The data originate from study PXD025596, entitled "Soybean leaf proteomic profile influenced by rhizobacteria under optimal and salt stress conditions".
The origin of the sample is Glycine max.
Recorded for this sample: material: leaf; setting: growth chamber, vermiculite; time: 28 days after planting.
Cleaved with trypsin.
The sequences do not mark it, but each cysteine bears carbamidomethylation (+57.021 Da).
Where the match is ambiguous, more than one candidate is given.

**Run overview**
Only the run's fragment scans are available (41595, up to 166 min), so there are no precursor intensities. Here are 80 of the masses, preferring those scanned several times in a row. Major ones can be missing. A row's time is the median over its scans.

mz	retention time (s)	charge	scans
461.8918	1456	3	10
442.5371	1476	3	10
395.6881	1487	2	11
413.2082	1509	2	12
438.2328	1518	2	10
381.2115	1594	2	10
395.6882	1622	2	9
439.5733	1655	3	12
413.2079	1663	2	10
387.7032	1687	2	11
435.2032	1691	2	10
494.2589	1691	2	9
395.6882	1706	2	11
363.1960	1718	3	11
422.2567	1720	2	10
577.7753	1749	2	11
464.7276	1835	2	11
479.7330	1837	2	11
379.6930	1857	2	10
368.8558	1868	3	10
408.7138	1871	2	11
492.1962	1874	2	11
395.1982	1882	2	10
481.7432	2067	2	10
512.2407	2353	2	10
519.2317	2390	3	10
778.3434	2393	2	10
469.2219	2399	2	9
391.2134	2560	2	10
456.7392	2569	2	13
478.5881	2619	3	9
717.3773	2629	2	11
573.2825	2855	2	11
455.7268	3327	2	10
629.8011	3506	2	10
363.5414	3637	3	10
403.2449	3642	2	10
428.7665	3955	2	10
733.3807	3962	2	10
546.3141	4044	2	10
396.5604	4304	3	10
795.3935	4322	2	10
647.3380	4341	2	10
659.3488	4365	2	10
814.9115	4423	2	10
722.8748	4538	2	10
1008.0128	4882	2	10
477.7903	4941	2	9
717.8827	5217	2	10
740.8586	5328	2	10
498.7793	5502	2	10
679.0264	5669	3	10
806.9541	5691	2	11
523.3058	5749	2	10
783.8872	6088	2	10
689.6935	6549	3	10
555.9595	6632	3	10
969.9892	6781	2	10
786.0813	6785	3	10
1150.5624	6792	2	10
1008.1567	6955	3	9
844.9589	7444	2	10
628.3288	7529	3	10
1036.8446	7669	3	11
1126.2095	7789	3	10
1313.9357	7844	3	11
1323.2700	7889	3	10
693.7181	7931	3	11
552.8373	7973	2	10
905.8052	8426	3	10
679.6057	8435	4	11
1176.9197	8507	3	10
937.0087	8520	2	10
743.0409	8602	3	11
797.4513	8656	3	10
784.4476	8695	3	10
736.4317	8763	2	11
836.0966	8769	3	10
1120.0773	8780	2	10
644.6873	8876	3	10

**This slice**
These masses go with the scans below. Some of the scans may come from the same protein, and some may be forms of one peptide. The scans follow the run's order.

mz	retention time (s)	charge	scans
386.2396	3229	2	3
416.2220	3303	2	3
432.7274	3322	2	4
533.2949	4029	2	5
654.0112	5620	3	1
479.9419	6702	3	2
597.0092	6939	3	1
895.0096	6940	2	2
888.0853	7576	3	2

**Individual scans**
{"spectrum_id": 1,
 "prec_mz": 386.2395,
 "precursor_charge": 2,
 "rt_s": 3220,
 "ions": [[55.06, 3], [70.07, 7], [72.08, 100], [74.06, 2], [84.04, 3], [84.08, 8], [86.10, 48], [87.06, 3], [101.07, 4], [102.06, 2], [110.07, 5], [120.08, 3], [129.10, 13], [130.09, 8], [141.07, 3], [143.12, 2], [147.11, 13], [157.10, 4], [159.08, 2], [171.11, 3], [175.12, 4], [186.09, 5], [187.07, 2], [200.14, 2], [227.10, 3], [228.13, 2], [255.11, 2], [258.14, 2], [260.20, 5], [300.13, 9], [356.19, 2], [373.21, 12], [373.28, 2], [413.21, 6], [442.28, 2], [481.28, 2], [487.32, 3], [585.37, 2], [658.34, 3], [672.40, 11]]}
Proposed sequence: VGQNLLK
Match confidence: high
Also possible: -
Protein: Patatin (LOC100802114, I1KJJ2)
Fragment assignments: imm V (72.08) | imm Q-NH3 (84.04) | imm K-NH3 (84.08) | imm L/I (86.10) | imm N (87.06) | imm Q (101.07) | a2 (129.10) | y1-NH3 (130.09) | y1 (147.11) | b2 (157.10) | internal GQ (186.09) | internal NL-CO (200.14) | internal NL (228.13) | y2 (260.20) | internal GQN (300.13) | internal QNL (356.19) | y3 (373.28) | internal GQNL (413.21) | y4 (487.32) | y6 (672.40)

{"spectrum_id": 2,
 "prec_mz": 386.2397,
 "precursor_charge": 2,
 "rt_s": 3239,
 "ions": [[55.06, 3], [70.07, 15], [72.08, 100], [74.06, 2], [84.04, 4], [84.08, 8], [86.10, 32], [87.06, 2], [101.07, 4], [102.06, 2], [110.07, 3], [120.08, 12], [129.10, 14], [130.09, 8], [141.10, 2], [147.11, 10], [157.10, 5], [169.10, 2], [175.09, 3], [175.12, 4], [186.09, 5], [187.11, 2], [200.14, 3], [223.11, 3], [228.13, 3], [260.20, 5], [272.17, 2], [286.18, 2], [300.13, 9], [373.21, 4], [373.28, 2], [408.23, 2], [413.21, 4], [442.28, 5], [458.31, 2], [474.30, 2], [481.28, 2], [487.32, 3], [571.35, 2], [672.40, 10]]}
Same precursor as scan 1 and at about the same time. Recurring here: that scan's b2, y1, y2, y3, y4 and y6.
Proposed sequence: VGQNLLK
Match confidence: high
Also possible: -
Protein: Patatin (LOC100802114, I1KJJ2)
Fragment assignments: imm V (72.08) | imm Q-NH3 (84.04) | imm K-NH3 (84.08) | imm L/I (86.10) | imm N (87.06) | imm Q (101.07) | a2 (129.10) | y1-NH3 (130.09) | y1 (147.11) | b2 (157.10) | internal GQ (186.09) | internal NL-CO (200.14) | internal NL (228.13) | y2 (260.20) | internal GQN (300.13) | y3 (373.28) | internal GQNL (413.21) | y4 (487.32) | y6 (672.40)

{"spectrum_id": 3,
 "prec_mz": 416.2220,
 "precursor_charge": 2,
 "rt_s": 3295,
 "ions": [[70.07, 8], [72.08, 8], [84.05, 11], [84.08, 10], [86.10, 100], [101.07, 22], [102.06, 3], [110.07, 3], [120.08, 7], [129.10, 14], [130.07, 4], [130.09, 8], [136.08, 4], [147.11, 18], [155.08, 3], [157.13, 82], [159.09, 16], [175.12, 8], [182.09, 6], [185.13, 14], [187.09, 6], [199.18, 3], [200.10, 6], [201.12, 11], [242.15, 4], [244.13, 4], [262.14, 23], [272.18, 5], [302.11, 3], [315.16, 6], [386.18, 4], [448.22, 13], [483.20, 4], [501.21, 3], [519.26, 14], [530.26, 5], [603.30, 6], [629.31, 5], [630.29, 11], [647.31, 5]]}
Proposed sequence: ALQAWDK
Match confidence: high
Also possible: -
Protein: Patatin (LOC100802114, I1KJJ2)
Fragment assignments: imm Q-NH3 (84.05) | imm K-NH3 (84.08) | imm L/I (86.10) | imm Q (101.07) | y1-H2O (129.10) | y1-NH3 (130.09) | y1 (147.11) | a2 (157.13) | imm W (159.09) | b2 (185.13) | internal QA (200.10) | internal LQ (242.15) | y2-H2O (244.13) | y2 (262.14) | internal WD (302.11) | y5-H2O++ (315.16) | internal QAW (386.18) | y3 (448.22) | internal QAWD (501.21) | y4 (519.26) | y5-H2O (629.31) | y5-NH3 (630.29) | y5 (647.31)

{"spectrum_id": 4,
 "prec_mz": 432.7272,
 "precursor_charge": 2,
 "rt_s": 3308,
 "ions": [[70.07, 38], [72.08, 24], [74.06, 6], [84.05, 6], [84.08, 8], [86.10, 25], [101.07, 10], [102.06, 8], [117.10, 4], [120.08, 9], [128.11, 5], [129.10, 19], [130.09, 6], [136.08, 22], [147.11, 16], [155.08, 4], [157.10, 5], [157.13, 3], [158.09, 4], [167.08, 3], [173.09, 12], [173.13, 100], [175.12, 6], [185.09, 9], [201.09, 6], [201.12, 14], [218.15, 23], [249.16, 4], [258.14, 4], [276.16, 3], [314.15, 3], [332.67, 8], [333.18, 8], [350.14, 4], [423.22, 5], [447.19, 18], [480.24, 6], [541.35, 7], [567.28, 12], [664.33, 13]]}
Proposed sequence: TVPSFDAK
Match confidence: high
Also possible: -
Protein: Patatin (LOC100802114, I1KJJ2)
Fragment assignments: imm P (70.07) | imm V (72.08) | a1 (74.06) | imm K-NH3 (84.08) | imm F (120.08) | y1-H2O (129.10) | y1-NH3 (130.09) | y1 (147.11) | internal PS-CO (157.10) | internal PS-H2O (167.08) | a2 (173.13) | internal PS (185.09) | b2 (201.12) | y2 (218.15) | y6++ (332.67) | y3 (333.18) | internal SFD (350.14) | internal PSFD (447.19) | y4 (480.24) | y5 (567.28) | y6 (664.33)

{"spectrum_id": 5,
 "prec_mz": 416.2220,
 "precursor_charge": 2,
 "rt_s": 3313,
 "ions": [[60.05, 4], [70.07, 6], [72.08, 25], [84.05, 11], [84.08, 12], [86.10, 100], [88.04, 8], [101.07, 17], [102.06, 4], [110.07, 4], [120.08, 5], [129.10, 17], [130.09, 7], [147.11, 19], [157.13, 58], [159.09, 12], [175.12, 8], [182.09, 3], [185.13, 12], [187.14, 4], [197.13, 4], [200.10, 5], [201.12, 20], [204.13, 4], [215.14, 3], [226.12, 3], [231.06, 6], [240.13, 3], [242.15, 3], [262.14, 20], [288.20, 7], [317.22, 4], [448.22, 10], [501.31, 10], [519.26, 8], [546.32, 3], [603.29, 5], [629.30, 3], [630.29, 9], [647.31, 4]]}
The same precursor as scan 3 and at about the same time. The peaks in common include scan 3's b2, y1, y2, y3, y4 and y5.
Proposed sequence: ALQAWDK
Match confidence: high
Also possible: -
Protein: Patatin (LOC100802114, I1KJJ2)
Fragment assignments: imm Q-NH3 (84.05) | imm K-NH3 (84.08) | imm L/I (86.10) | imm D (88.04) | imm Q (101.07) | y1-H2O (129.10) | y1-NH3 (130.09) | y1 (147.11) | a2 (157.13) | imm W (159.09) | b2 (185.13) | internal QA (200.10) | internal LQ (242.15) | y2 (262.14) | y3 (448.22) | y4 (519.26) | y5-H2O (629.30) | y5-NH3 (630.29) | y5 (647.31)

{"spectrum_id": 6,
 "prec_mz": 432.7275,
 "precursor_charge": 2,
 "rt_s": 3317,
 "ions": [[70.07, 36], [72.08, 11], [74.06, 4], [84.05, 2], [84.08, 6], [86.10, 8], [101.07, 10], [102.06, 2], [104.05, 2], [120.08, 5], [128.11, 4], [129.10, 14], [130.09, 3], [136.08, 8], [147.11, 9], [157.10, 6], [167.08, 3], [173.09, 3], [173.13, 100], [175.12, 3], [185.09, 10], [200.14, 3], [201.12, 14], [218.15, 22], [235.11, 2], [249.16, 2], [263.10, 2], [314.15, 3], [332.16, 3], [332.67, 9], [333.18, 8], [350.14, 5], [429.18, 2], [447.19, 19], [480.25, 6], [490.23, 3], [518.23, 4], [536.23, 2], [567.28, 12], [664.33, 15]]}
The same precursor as scan 4 and at about the same time. Recurring here: that scan's b2, y1, y2, y3, y4, y5, y6 and y6++.
Proposed sequence: TVPSFDAK
Match confidence: high
Also possible: -
Protein: Patatin (LOC100802114, I1KJJ2)
Fragment assignments: imm P (70.07) | imm V (72.08) | a1 (74.06) | imm K-NH3 (84.08) | imm F (120.08) | y1-H2O (129.10) | y1-NH3 (130.09) | y1 (147.11) | internal PS-CO (157.10) | internal PS-H2O (167.08) | a2 (173.13) | internal PS (185.09) | y2-H2O (200.14) | b2 (201.12) | y2 (218.15) | internal SF (235.11) | internal FD (263.10) | internal PSF-H2O (314.15) | internal PSF (332.16) | y6++ (332.67) | y3 (333.18) | internal SFD (350.14) | internal PSFD (447.19) | y4 (480.25) | internal PSFDA (518.23) | y5 (567.28) | y6 (664.33)

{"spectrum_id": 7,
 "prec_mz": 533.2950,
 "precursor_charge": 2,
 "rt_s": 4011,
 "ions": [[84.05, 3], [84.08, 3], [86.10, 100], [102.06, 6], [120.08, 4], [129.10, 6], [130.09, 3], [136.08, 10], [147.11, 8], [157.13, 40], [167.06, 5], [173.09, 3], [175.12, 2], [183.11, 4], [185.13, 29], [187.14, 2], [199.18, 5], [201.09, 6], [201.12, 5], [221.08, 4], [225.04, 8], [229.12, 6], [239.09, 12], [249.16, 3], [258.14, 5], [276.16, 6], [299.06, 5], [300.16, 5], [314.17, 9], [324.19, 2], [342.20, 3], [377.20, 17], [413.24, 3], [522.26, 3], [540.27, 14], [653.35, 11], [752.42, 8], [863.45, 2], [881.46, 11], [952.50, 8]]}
Proposed sequence: LAEVLYTEK
Match confidence: high
Also possible: -
Protein: Patatin (LOC100802114, I1KJJ2)
Fragment assignments: imm E-H2O (84.05) | imm K-NH3 (84.08) | imm L/I (86.10) | imm E (102.06) | y1-H2O (129.10) | y1-NH3 (130.09) | imm Y (136.08) | y1 (147.11) | a2 (157.13) | internal AE-CO (173.09) | b2 (185.13) | internal AE (201.09) | internal EV-CO (201.12) | internal EV (229.12) | y2-H2O (258.14) | y2 (276.16) | internal AEV (300.16) | b3 (314.17) | internal EVL-H2O (324.19) | internal EVL (342.20) | y3 (377.20) | b4 (413.24) | y4-H2O (522.26) | y4 (540.27) | y5 (653.35) | y6 (752.42) | y7-H2O (863.45) | y7 (881.46) | y8 (952.50)

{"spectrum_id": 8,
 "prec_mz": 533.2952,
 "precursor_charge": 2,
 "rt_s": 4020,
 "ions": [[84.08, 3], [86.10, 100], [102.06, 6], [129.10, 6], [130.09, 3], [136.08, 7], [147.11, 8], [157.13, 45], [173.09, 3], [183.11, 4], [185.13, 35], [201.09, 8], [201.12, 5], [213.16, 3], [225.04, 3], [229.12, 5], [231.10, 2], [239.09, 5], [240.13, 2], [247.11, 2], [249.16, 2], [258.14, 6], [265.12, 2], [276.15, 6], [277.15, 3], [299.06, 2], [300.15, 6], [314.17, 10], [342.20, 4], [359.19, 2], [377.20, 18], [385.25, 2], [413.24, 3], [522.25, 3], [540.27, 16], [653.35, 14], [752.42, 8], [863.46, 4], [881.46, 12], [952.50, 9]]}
Same precursor as scan 7 and at about the same time. Recurring here: that scan's y1, y2, y3, y4, y5, y6, y7 and y8.
Proposed sequence: LAEVLYTEK
Match confidence: high
Also possible: -
Protein: Patatin (LOC100802114, I1KJJ2)
Fragment assignments: imm K-NH3 (84.08) | imm L/I (86.10) | imm E (102.06) | y1-H2O (129.10) | y1-NH3 (130.09) | imm Y (136.08) | y1 (147.11) | a2 (157.13) | internal AE-CO (173.09) | b2 (185.13) | internal AE (201.09) | internal EV-CO (201.12) | internal VL (213.16) | internal EV (229.12) | internal TE (231.10) | internal YT-H2O (247.11) | internal LY-CO (249.16) | y2-H2O (258.14) | internal YT (265.12) | y2 (276.15) | internal LY (277.15) | internal AEV (300.15) | b3 (314.17) | internal EVL (342.20) | y3-H2O (359.19) | y3 (377.20) | a4 (385.25) | b4 (413.24) | y4-H2O (522.25) | y4 (540.27) | y5 (653.35) | y6 (752.42) | y7 (881.46) | y8 (952.50)

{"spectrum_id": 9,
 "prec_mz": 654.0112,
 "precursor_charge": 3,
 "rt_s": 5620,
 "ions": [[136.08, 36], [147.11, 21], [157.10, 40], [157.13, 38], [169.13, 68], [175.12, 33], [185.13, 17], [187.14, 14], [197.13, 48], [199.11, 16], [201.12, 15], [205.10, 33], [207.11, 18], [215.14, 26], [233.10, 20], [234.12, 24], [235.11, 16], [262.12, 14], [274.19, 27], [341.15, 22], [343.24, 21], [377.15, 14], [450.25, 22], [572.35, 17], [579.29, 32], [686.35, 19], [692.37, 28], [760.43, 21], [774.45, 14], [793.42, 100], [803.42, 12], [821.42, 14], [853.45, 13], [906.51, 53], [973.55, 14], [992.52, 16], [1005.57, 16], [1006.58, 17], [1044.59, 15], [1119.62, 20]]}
Proposed sequence: ASPVAGDDKNVITLEFQR
Match confidence: high
Also possible: -
Protein: Light-harvesting complex-like protein OHP2, chloroplastic (LOC100776918, I1NH47)
Fragment assignments: y1 (175.12) | y3 (450.25) | y4 (579.29) | y5 (692.37) | y6 (793.42) | y14++ (803.42) | y7 (906.51) | y8 (1005.57) | y8 isotope (1006.58) | y9 (1119.62)

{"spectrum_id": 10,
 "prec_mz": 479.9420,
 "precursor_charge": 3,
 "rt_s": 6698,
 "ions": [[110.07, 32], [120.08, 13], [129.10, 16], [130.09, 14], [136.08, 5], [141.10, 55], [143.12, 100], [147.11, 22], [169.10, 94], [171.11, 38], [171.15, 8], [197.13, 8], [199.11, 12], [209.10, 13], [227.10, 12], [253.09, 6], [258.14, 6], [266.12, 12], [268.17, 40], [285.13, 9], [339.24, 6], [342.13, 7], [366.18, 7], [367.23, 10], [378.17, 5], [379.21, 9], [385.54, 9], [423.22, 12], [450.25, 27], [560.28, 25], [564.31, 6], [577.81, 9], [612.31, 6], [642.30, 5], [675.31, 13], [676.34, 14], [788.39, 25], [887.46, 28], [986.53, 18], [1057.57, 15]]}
Proposed sequence: GIIPAVVLDHFEK
Match confidence: high
Also possible: -
Protein: Patatin (LOC100802114, I1KJJ2)
Fragment assignments: imm H (110.07) | imm F (120.08) | y1-H2O (129.10) | y1-NH3 (130.09) | internal PA-CO (141.10) | a2 (143.12) | y1 (147.11) | internal PA (169.10) | b2 (171.11) | internal DH (253.09) | y2-H2O (258.14) | internal PAV (268.17) | internal HF (285.13) | internal LDH (366.18) | internal PAVV (367.23) | y10+++ (385.54) | y3 (423.22) | y4 (560.28) | y10++ (577.81) | y5 (675.31) | y6 (788.39) | y7 (887.46) | y8 (986.53) | y9 (1057.57)

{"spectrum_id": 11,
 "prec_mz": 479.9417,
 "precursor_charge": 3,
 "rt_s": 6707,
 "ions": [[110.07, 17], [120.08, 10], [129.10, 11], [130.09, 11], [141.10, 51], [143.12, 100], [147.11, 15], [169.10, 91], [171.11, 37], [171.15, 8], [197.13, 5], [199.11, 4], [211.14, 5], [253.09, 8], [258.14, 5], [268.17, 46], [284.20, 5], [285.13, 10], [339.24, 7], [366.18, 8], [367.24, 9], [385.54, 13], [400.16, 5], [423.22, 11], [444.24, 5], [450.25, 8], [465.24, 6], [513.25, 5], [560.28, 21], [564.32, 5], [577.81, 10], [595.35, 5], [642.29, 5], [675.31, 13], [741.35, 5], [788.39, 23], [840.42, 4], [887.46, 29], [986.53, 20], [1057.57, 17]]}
The same precursor as scan 10 and at about the same time. Shared peaks include scan 10's y4, y5, y6, y7, y8, y9, y10++ and y10+++.
Proposed sequence: GIIPAVVLDHFEK
Match confidence: high
Also possible: -
Protein: Patatin (LOC100802114, I1KJJ2)
Fragment assignments: imm H (110.07) | imm F (120.08) | y1-H2O (129.10) | y1-NH3 (130.09) | internal PA-CO (141.10) | a2 (143.12) | y1 (147.11) | internal PA (169.10) | b2 (171.11) | internal IP (211.14) | internal DH (253.09) | y2-H2O (258.14) | internal PAV (268.17) | b3 (284.20) | internal HF (285.13) | internal LDH (366.18) | internal PAVV (367.24) | y10+++ (385.54) | internal DHF (400.16) | y3 (423.22) | y7++ (444.24) | internal VLDH (465.24) | internal LDHF (513.25) | y4 (560.28) | y10++ (577.81) | internal PAVVLD (595.35) | y5 (675.31) | y6 (788.39) | y7 (887.46) | y8 (986.53) | y9 (1057.57)

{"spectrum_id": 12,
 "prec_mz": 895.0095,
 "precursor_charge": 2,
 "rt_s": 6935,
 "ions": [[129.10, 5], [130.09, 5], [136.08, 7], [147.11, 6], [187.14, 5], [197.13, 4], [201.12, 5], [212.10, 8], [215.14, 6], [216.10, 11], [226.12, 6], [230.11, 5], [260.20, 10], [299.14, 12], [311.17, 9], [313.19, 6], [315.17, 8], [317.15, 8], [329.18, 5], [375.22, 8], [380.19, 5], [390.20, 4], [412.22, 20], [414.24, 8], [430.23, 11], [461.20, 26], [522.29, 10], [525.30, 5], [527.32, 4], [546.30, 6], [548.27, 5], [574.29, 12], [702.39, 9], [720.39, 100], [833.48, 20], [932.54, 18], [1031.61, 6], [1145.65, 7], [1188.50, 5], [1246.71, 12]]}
Proposed sequence: LSQTLTNVVIPTFDLK
Match confidence: high
Also possible: -
Protein: Patatin (LOC100802114, I1KJJ2)
Fragment assignments: y1-H2O (129.10) | y1-NH3 (130.09) | y1 (147.11) | internal TL-CO (187.14) | internal TL-H2O (197.13) | b2 (201.12) | internal QT-H2O (212.10) | internal TL (215.14) | internal SQ (216.10) | internal QT (230.11) | y2 (260.20) | internal SQT-H2O (299.14) | b3-H2O (311.17) | internal NVV (313.19) | internal TNV (315.17) | internal SQT (317.15) | b3 (329.18) | y3 (375.22) | b4-H2O (412.22) | internal TNVV (414.24) | b4 (430.23) | internal PTFD (461.20) | y4 (522.29) | b5-H2O (525.30) | internal PTFDL (574.29) | y6-H2O (702.39) | y6 (720.39) | y7 (833.48) | y8 (932.54) | y9 (1031.61) | y10 (1145.65) | y11 (1246.71)

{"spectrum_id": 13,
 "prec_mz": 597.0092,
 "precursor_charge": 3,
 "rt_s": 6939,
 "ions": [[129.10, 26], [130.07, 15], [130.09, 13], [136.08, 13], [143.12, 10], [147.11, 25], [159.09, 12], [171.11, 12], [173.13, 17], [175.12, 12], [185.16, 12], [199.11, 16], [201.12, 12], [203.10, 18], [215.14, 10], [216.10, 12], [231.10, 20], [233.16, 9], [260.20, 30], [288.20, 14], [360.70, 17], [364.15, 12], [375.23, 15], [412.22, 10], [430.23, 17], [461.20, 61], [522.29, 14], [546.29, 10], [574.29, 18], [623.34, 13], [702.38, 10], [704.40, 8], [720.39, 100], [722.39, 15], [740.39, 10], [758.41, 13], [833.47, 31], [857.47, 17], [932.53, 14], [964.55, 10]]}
Same neutral mass as scan 12, in a different charge state and at about the same time. Shared peaks include scan 12's b4, y1, y2, y3, y4, y6, y7 and y8.
Proposed sequence: LSQTLTNVVIPTFDLK
Match confidence: high
Also possible: -
Protein: Patatin (LOC100802114, I1KJJ2)
Fragment assignments: y1-H2O (129.10) | y1-NH3 (130.09) | y1 (147.11) | internal PT-CO (171.11) | a2 (173.13) | internal PT (199.11) | b2 (201.12) | internal TL (215.14) | internal SQ (216.10) | y2 (260.20) | y6++ (360.70) | internal TFD (364.15) | y3 (375.23) | b4-H2O (412.22) | b4 (430.23) | internal PTFD (461.20) | y4 (522.29) | internal PTFDL (574.29) | y5 (623.34) | y6-H2O (702.38) | y6 (720.39) | b7-H2O (740.39) | b7 (758.41) | y7 (833.47) | b8 (857.47) | y8 (932.53)

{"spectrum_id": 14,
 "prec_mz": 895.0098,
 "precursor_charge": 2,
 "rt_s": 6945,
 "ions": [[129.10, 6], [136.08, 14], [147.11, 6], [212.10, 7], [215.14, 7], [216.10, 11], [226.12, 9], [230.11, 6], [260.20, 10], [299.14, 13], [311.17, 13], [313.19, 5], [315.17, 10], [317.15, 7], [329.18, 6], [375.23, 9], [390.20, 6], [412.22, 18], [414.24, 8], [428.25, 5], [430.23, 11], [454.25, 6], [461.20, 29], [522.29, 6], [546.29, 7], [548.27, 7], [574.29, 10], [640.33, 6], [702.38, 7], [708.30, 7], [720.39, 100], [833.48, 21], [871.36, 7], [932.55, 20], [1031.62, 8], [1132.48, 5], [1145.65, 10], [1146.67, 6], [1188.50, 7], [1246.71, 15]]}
The same precursor as scan 12 and at about the same time. The peaks in common include scan 12's y3, y4, y6, y7, y8, y9, y10 and y11.
Proposed sequence: LSQTLTNVVIPTFDLK
Match confidence: high
Also possible: -
Protein: Patatin (LOC100802114, I1KJJ2)
Fragment assignments: y1-H2O (129.10) | y1 (147.11) | internal QT-H2O (212.10) | internal TL (215.14) | internal SQ (216.10) | internal QT (230.11) | y2 (260.20) | internal SQT-H2O (299.14) | b3-H2O (311.17) | internal NVV (313.19) | internal TNV (315.17) | internal SQT (317.15) | b3 (329.18) | y3 (375.23) | b4-H2O (412.22) | internal TNVV (414.24) | internal LTNV (428.25) | b4 (430.23) | y4 (522.29) | internal PTFDL (574.29) | y6-H2O (702.38) | y6 (720.39) | y7 (833.48) | y8 (932.55) | y9 (1031.62) | y10 (1145.65) | y11 (1246.71)
Apparently also in the isolation window: WPLGWPVGGYPGPQGPYYCSAGADK (3+, m/z 894.08): y4 (390.20) | b4 (454.25) | y6 (548.27) | b5 (640.33) | y7 (708.30) | y8 (871.36) | y11 (1188.50)

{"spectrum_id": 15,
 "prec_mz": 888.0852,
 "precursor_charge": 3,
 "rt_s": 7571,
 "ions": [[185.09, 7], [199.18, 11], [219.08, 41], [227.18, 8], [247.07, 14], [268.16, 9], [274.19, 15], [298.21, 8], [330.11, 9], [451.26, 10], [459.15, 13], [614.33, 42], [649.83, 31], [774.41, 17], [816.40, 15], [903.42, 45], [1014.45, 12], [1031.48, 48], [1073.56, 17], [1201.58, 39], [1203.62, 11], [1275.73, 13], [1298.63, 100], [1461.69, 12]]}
Proposed sequence: DMTEFYLTTVYPGLQSSDYYLR
Match confidence: fairly high
Also possible: -
Protein: Patatin (LOC100802114, I1KJJ2)
Fragment assignments: a2 (219.08) | b2 (247.07) | internal PGL (268.16) | b3-H2O (330.11) | y3 (451.26) | b4-H2O (459.15) | y4 (614.33) | y11++ (649.83) | y6 (816.40) | y7 (903.42) | y8-NH3 (1014.45) | y8 (1031.48) | y10 (1201.58) | y11 (1298.63) | y12 (1461.69)

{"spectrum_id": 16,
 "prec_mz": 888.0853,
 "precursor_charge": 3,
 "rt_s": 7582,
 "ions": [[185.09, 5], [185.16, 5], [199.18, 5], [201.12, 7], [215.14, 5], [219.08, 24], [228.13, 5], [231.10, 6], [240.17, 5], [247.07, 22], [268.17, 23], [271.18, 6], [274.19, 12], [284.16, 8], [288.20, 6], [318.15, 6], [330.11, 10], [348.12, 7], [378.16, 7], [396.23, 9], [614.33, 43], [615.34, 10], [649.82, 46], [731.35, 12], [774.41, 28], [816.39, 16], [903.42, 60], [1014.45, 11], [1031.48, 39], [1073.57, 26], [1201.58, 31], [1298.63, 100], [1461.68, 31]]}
Same precursor as scan 15 and at about the same time. Recurring here: scan 15's b2, y4, y6, y7, y8, y10, y11 and y11++.
Proposed sequence: DMTEFYLTTVYPGLQSSDYYLR
Match confidence: fairly high
Also possible: -
Protein: Patatin (LOC100802114, I1KJJ2)
Fragment assignments: internal TV (201.12) | internal LT (215.14) | a2 (219.08) | internal TE (231.10) | b2 (247.07) | internal PGL (268.17) | y2-NH3 (271.18) | y2 (288.20) | b3-H2O (330.11) | b3 (348.12) | internal TEF (378.16) | internal PGLQ (396.23) | y4 (614.33) | y11++ (649.82) | y12++ (731.35) | y6 (816.39) | y7 (903.42) | y8-NH3 (1014.45) | y8 (1031.48) | y10 (1201.58) | y11 (1298.63)

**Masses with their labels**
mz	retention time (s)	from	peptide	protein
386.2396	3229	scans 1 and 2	VGQNLLK	Patatin (I1KJJ2)
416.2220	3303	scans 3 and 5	ALQAWDK	Patatin (I1KJJ2)
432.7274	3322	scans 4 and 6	TVPSFDAK	Patatin (I1KJJ2)
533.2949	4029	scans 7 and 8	LAEVLYTEK	Patatin (I1KJJ2)
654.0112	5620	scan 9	ASPVAGDDKNVITLEFQR	Light-harvesting complex-like protein OHP2, chloroplastic (I1NH47)
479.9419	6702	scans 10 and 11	GIIPAVVLDHFEK	Patatin (I1KJJ2)
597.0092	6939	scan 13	LSQTLTNVVIPTFDLK	Patatin (I1KJJ2)
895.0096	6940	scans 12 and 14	LSQTLTNVVIPTFDLK	Patatin (I1KJJ2)
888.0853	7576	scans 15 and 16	DMTEFYLTTVYPGLQSSDYYLR	Patatin (I1KJJ2)

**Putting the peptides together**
- Scans 1, 2, 3, 4, 5, 6, 7, 8, 10, 11, 12, 13, 14, 15 and 16: 7 peptides of Patatin (LOC100802114, I1KJJ2). These scans cover residues 44-63, 150-165, 179-186, 300-321, 348-354 and 383-391 of its 418 residues.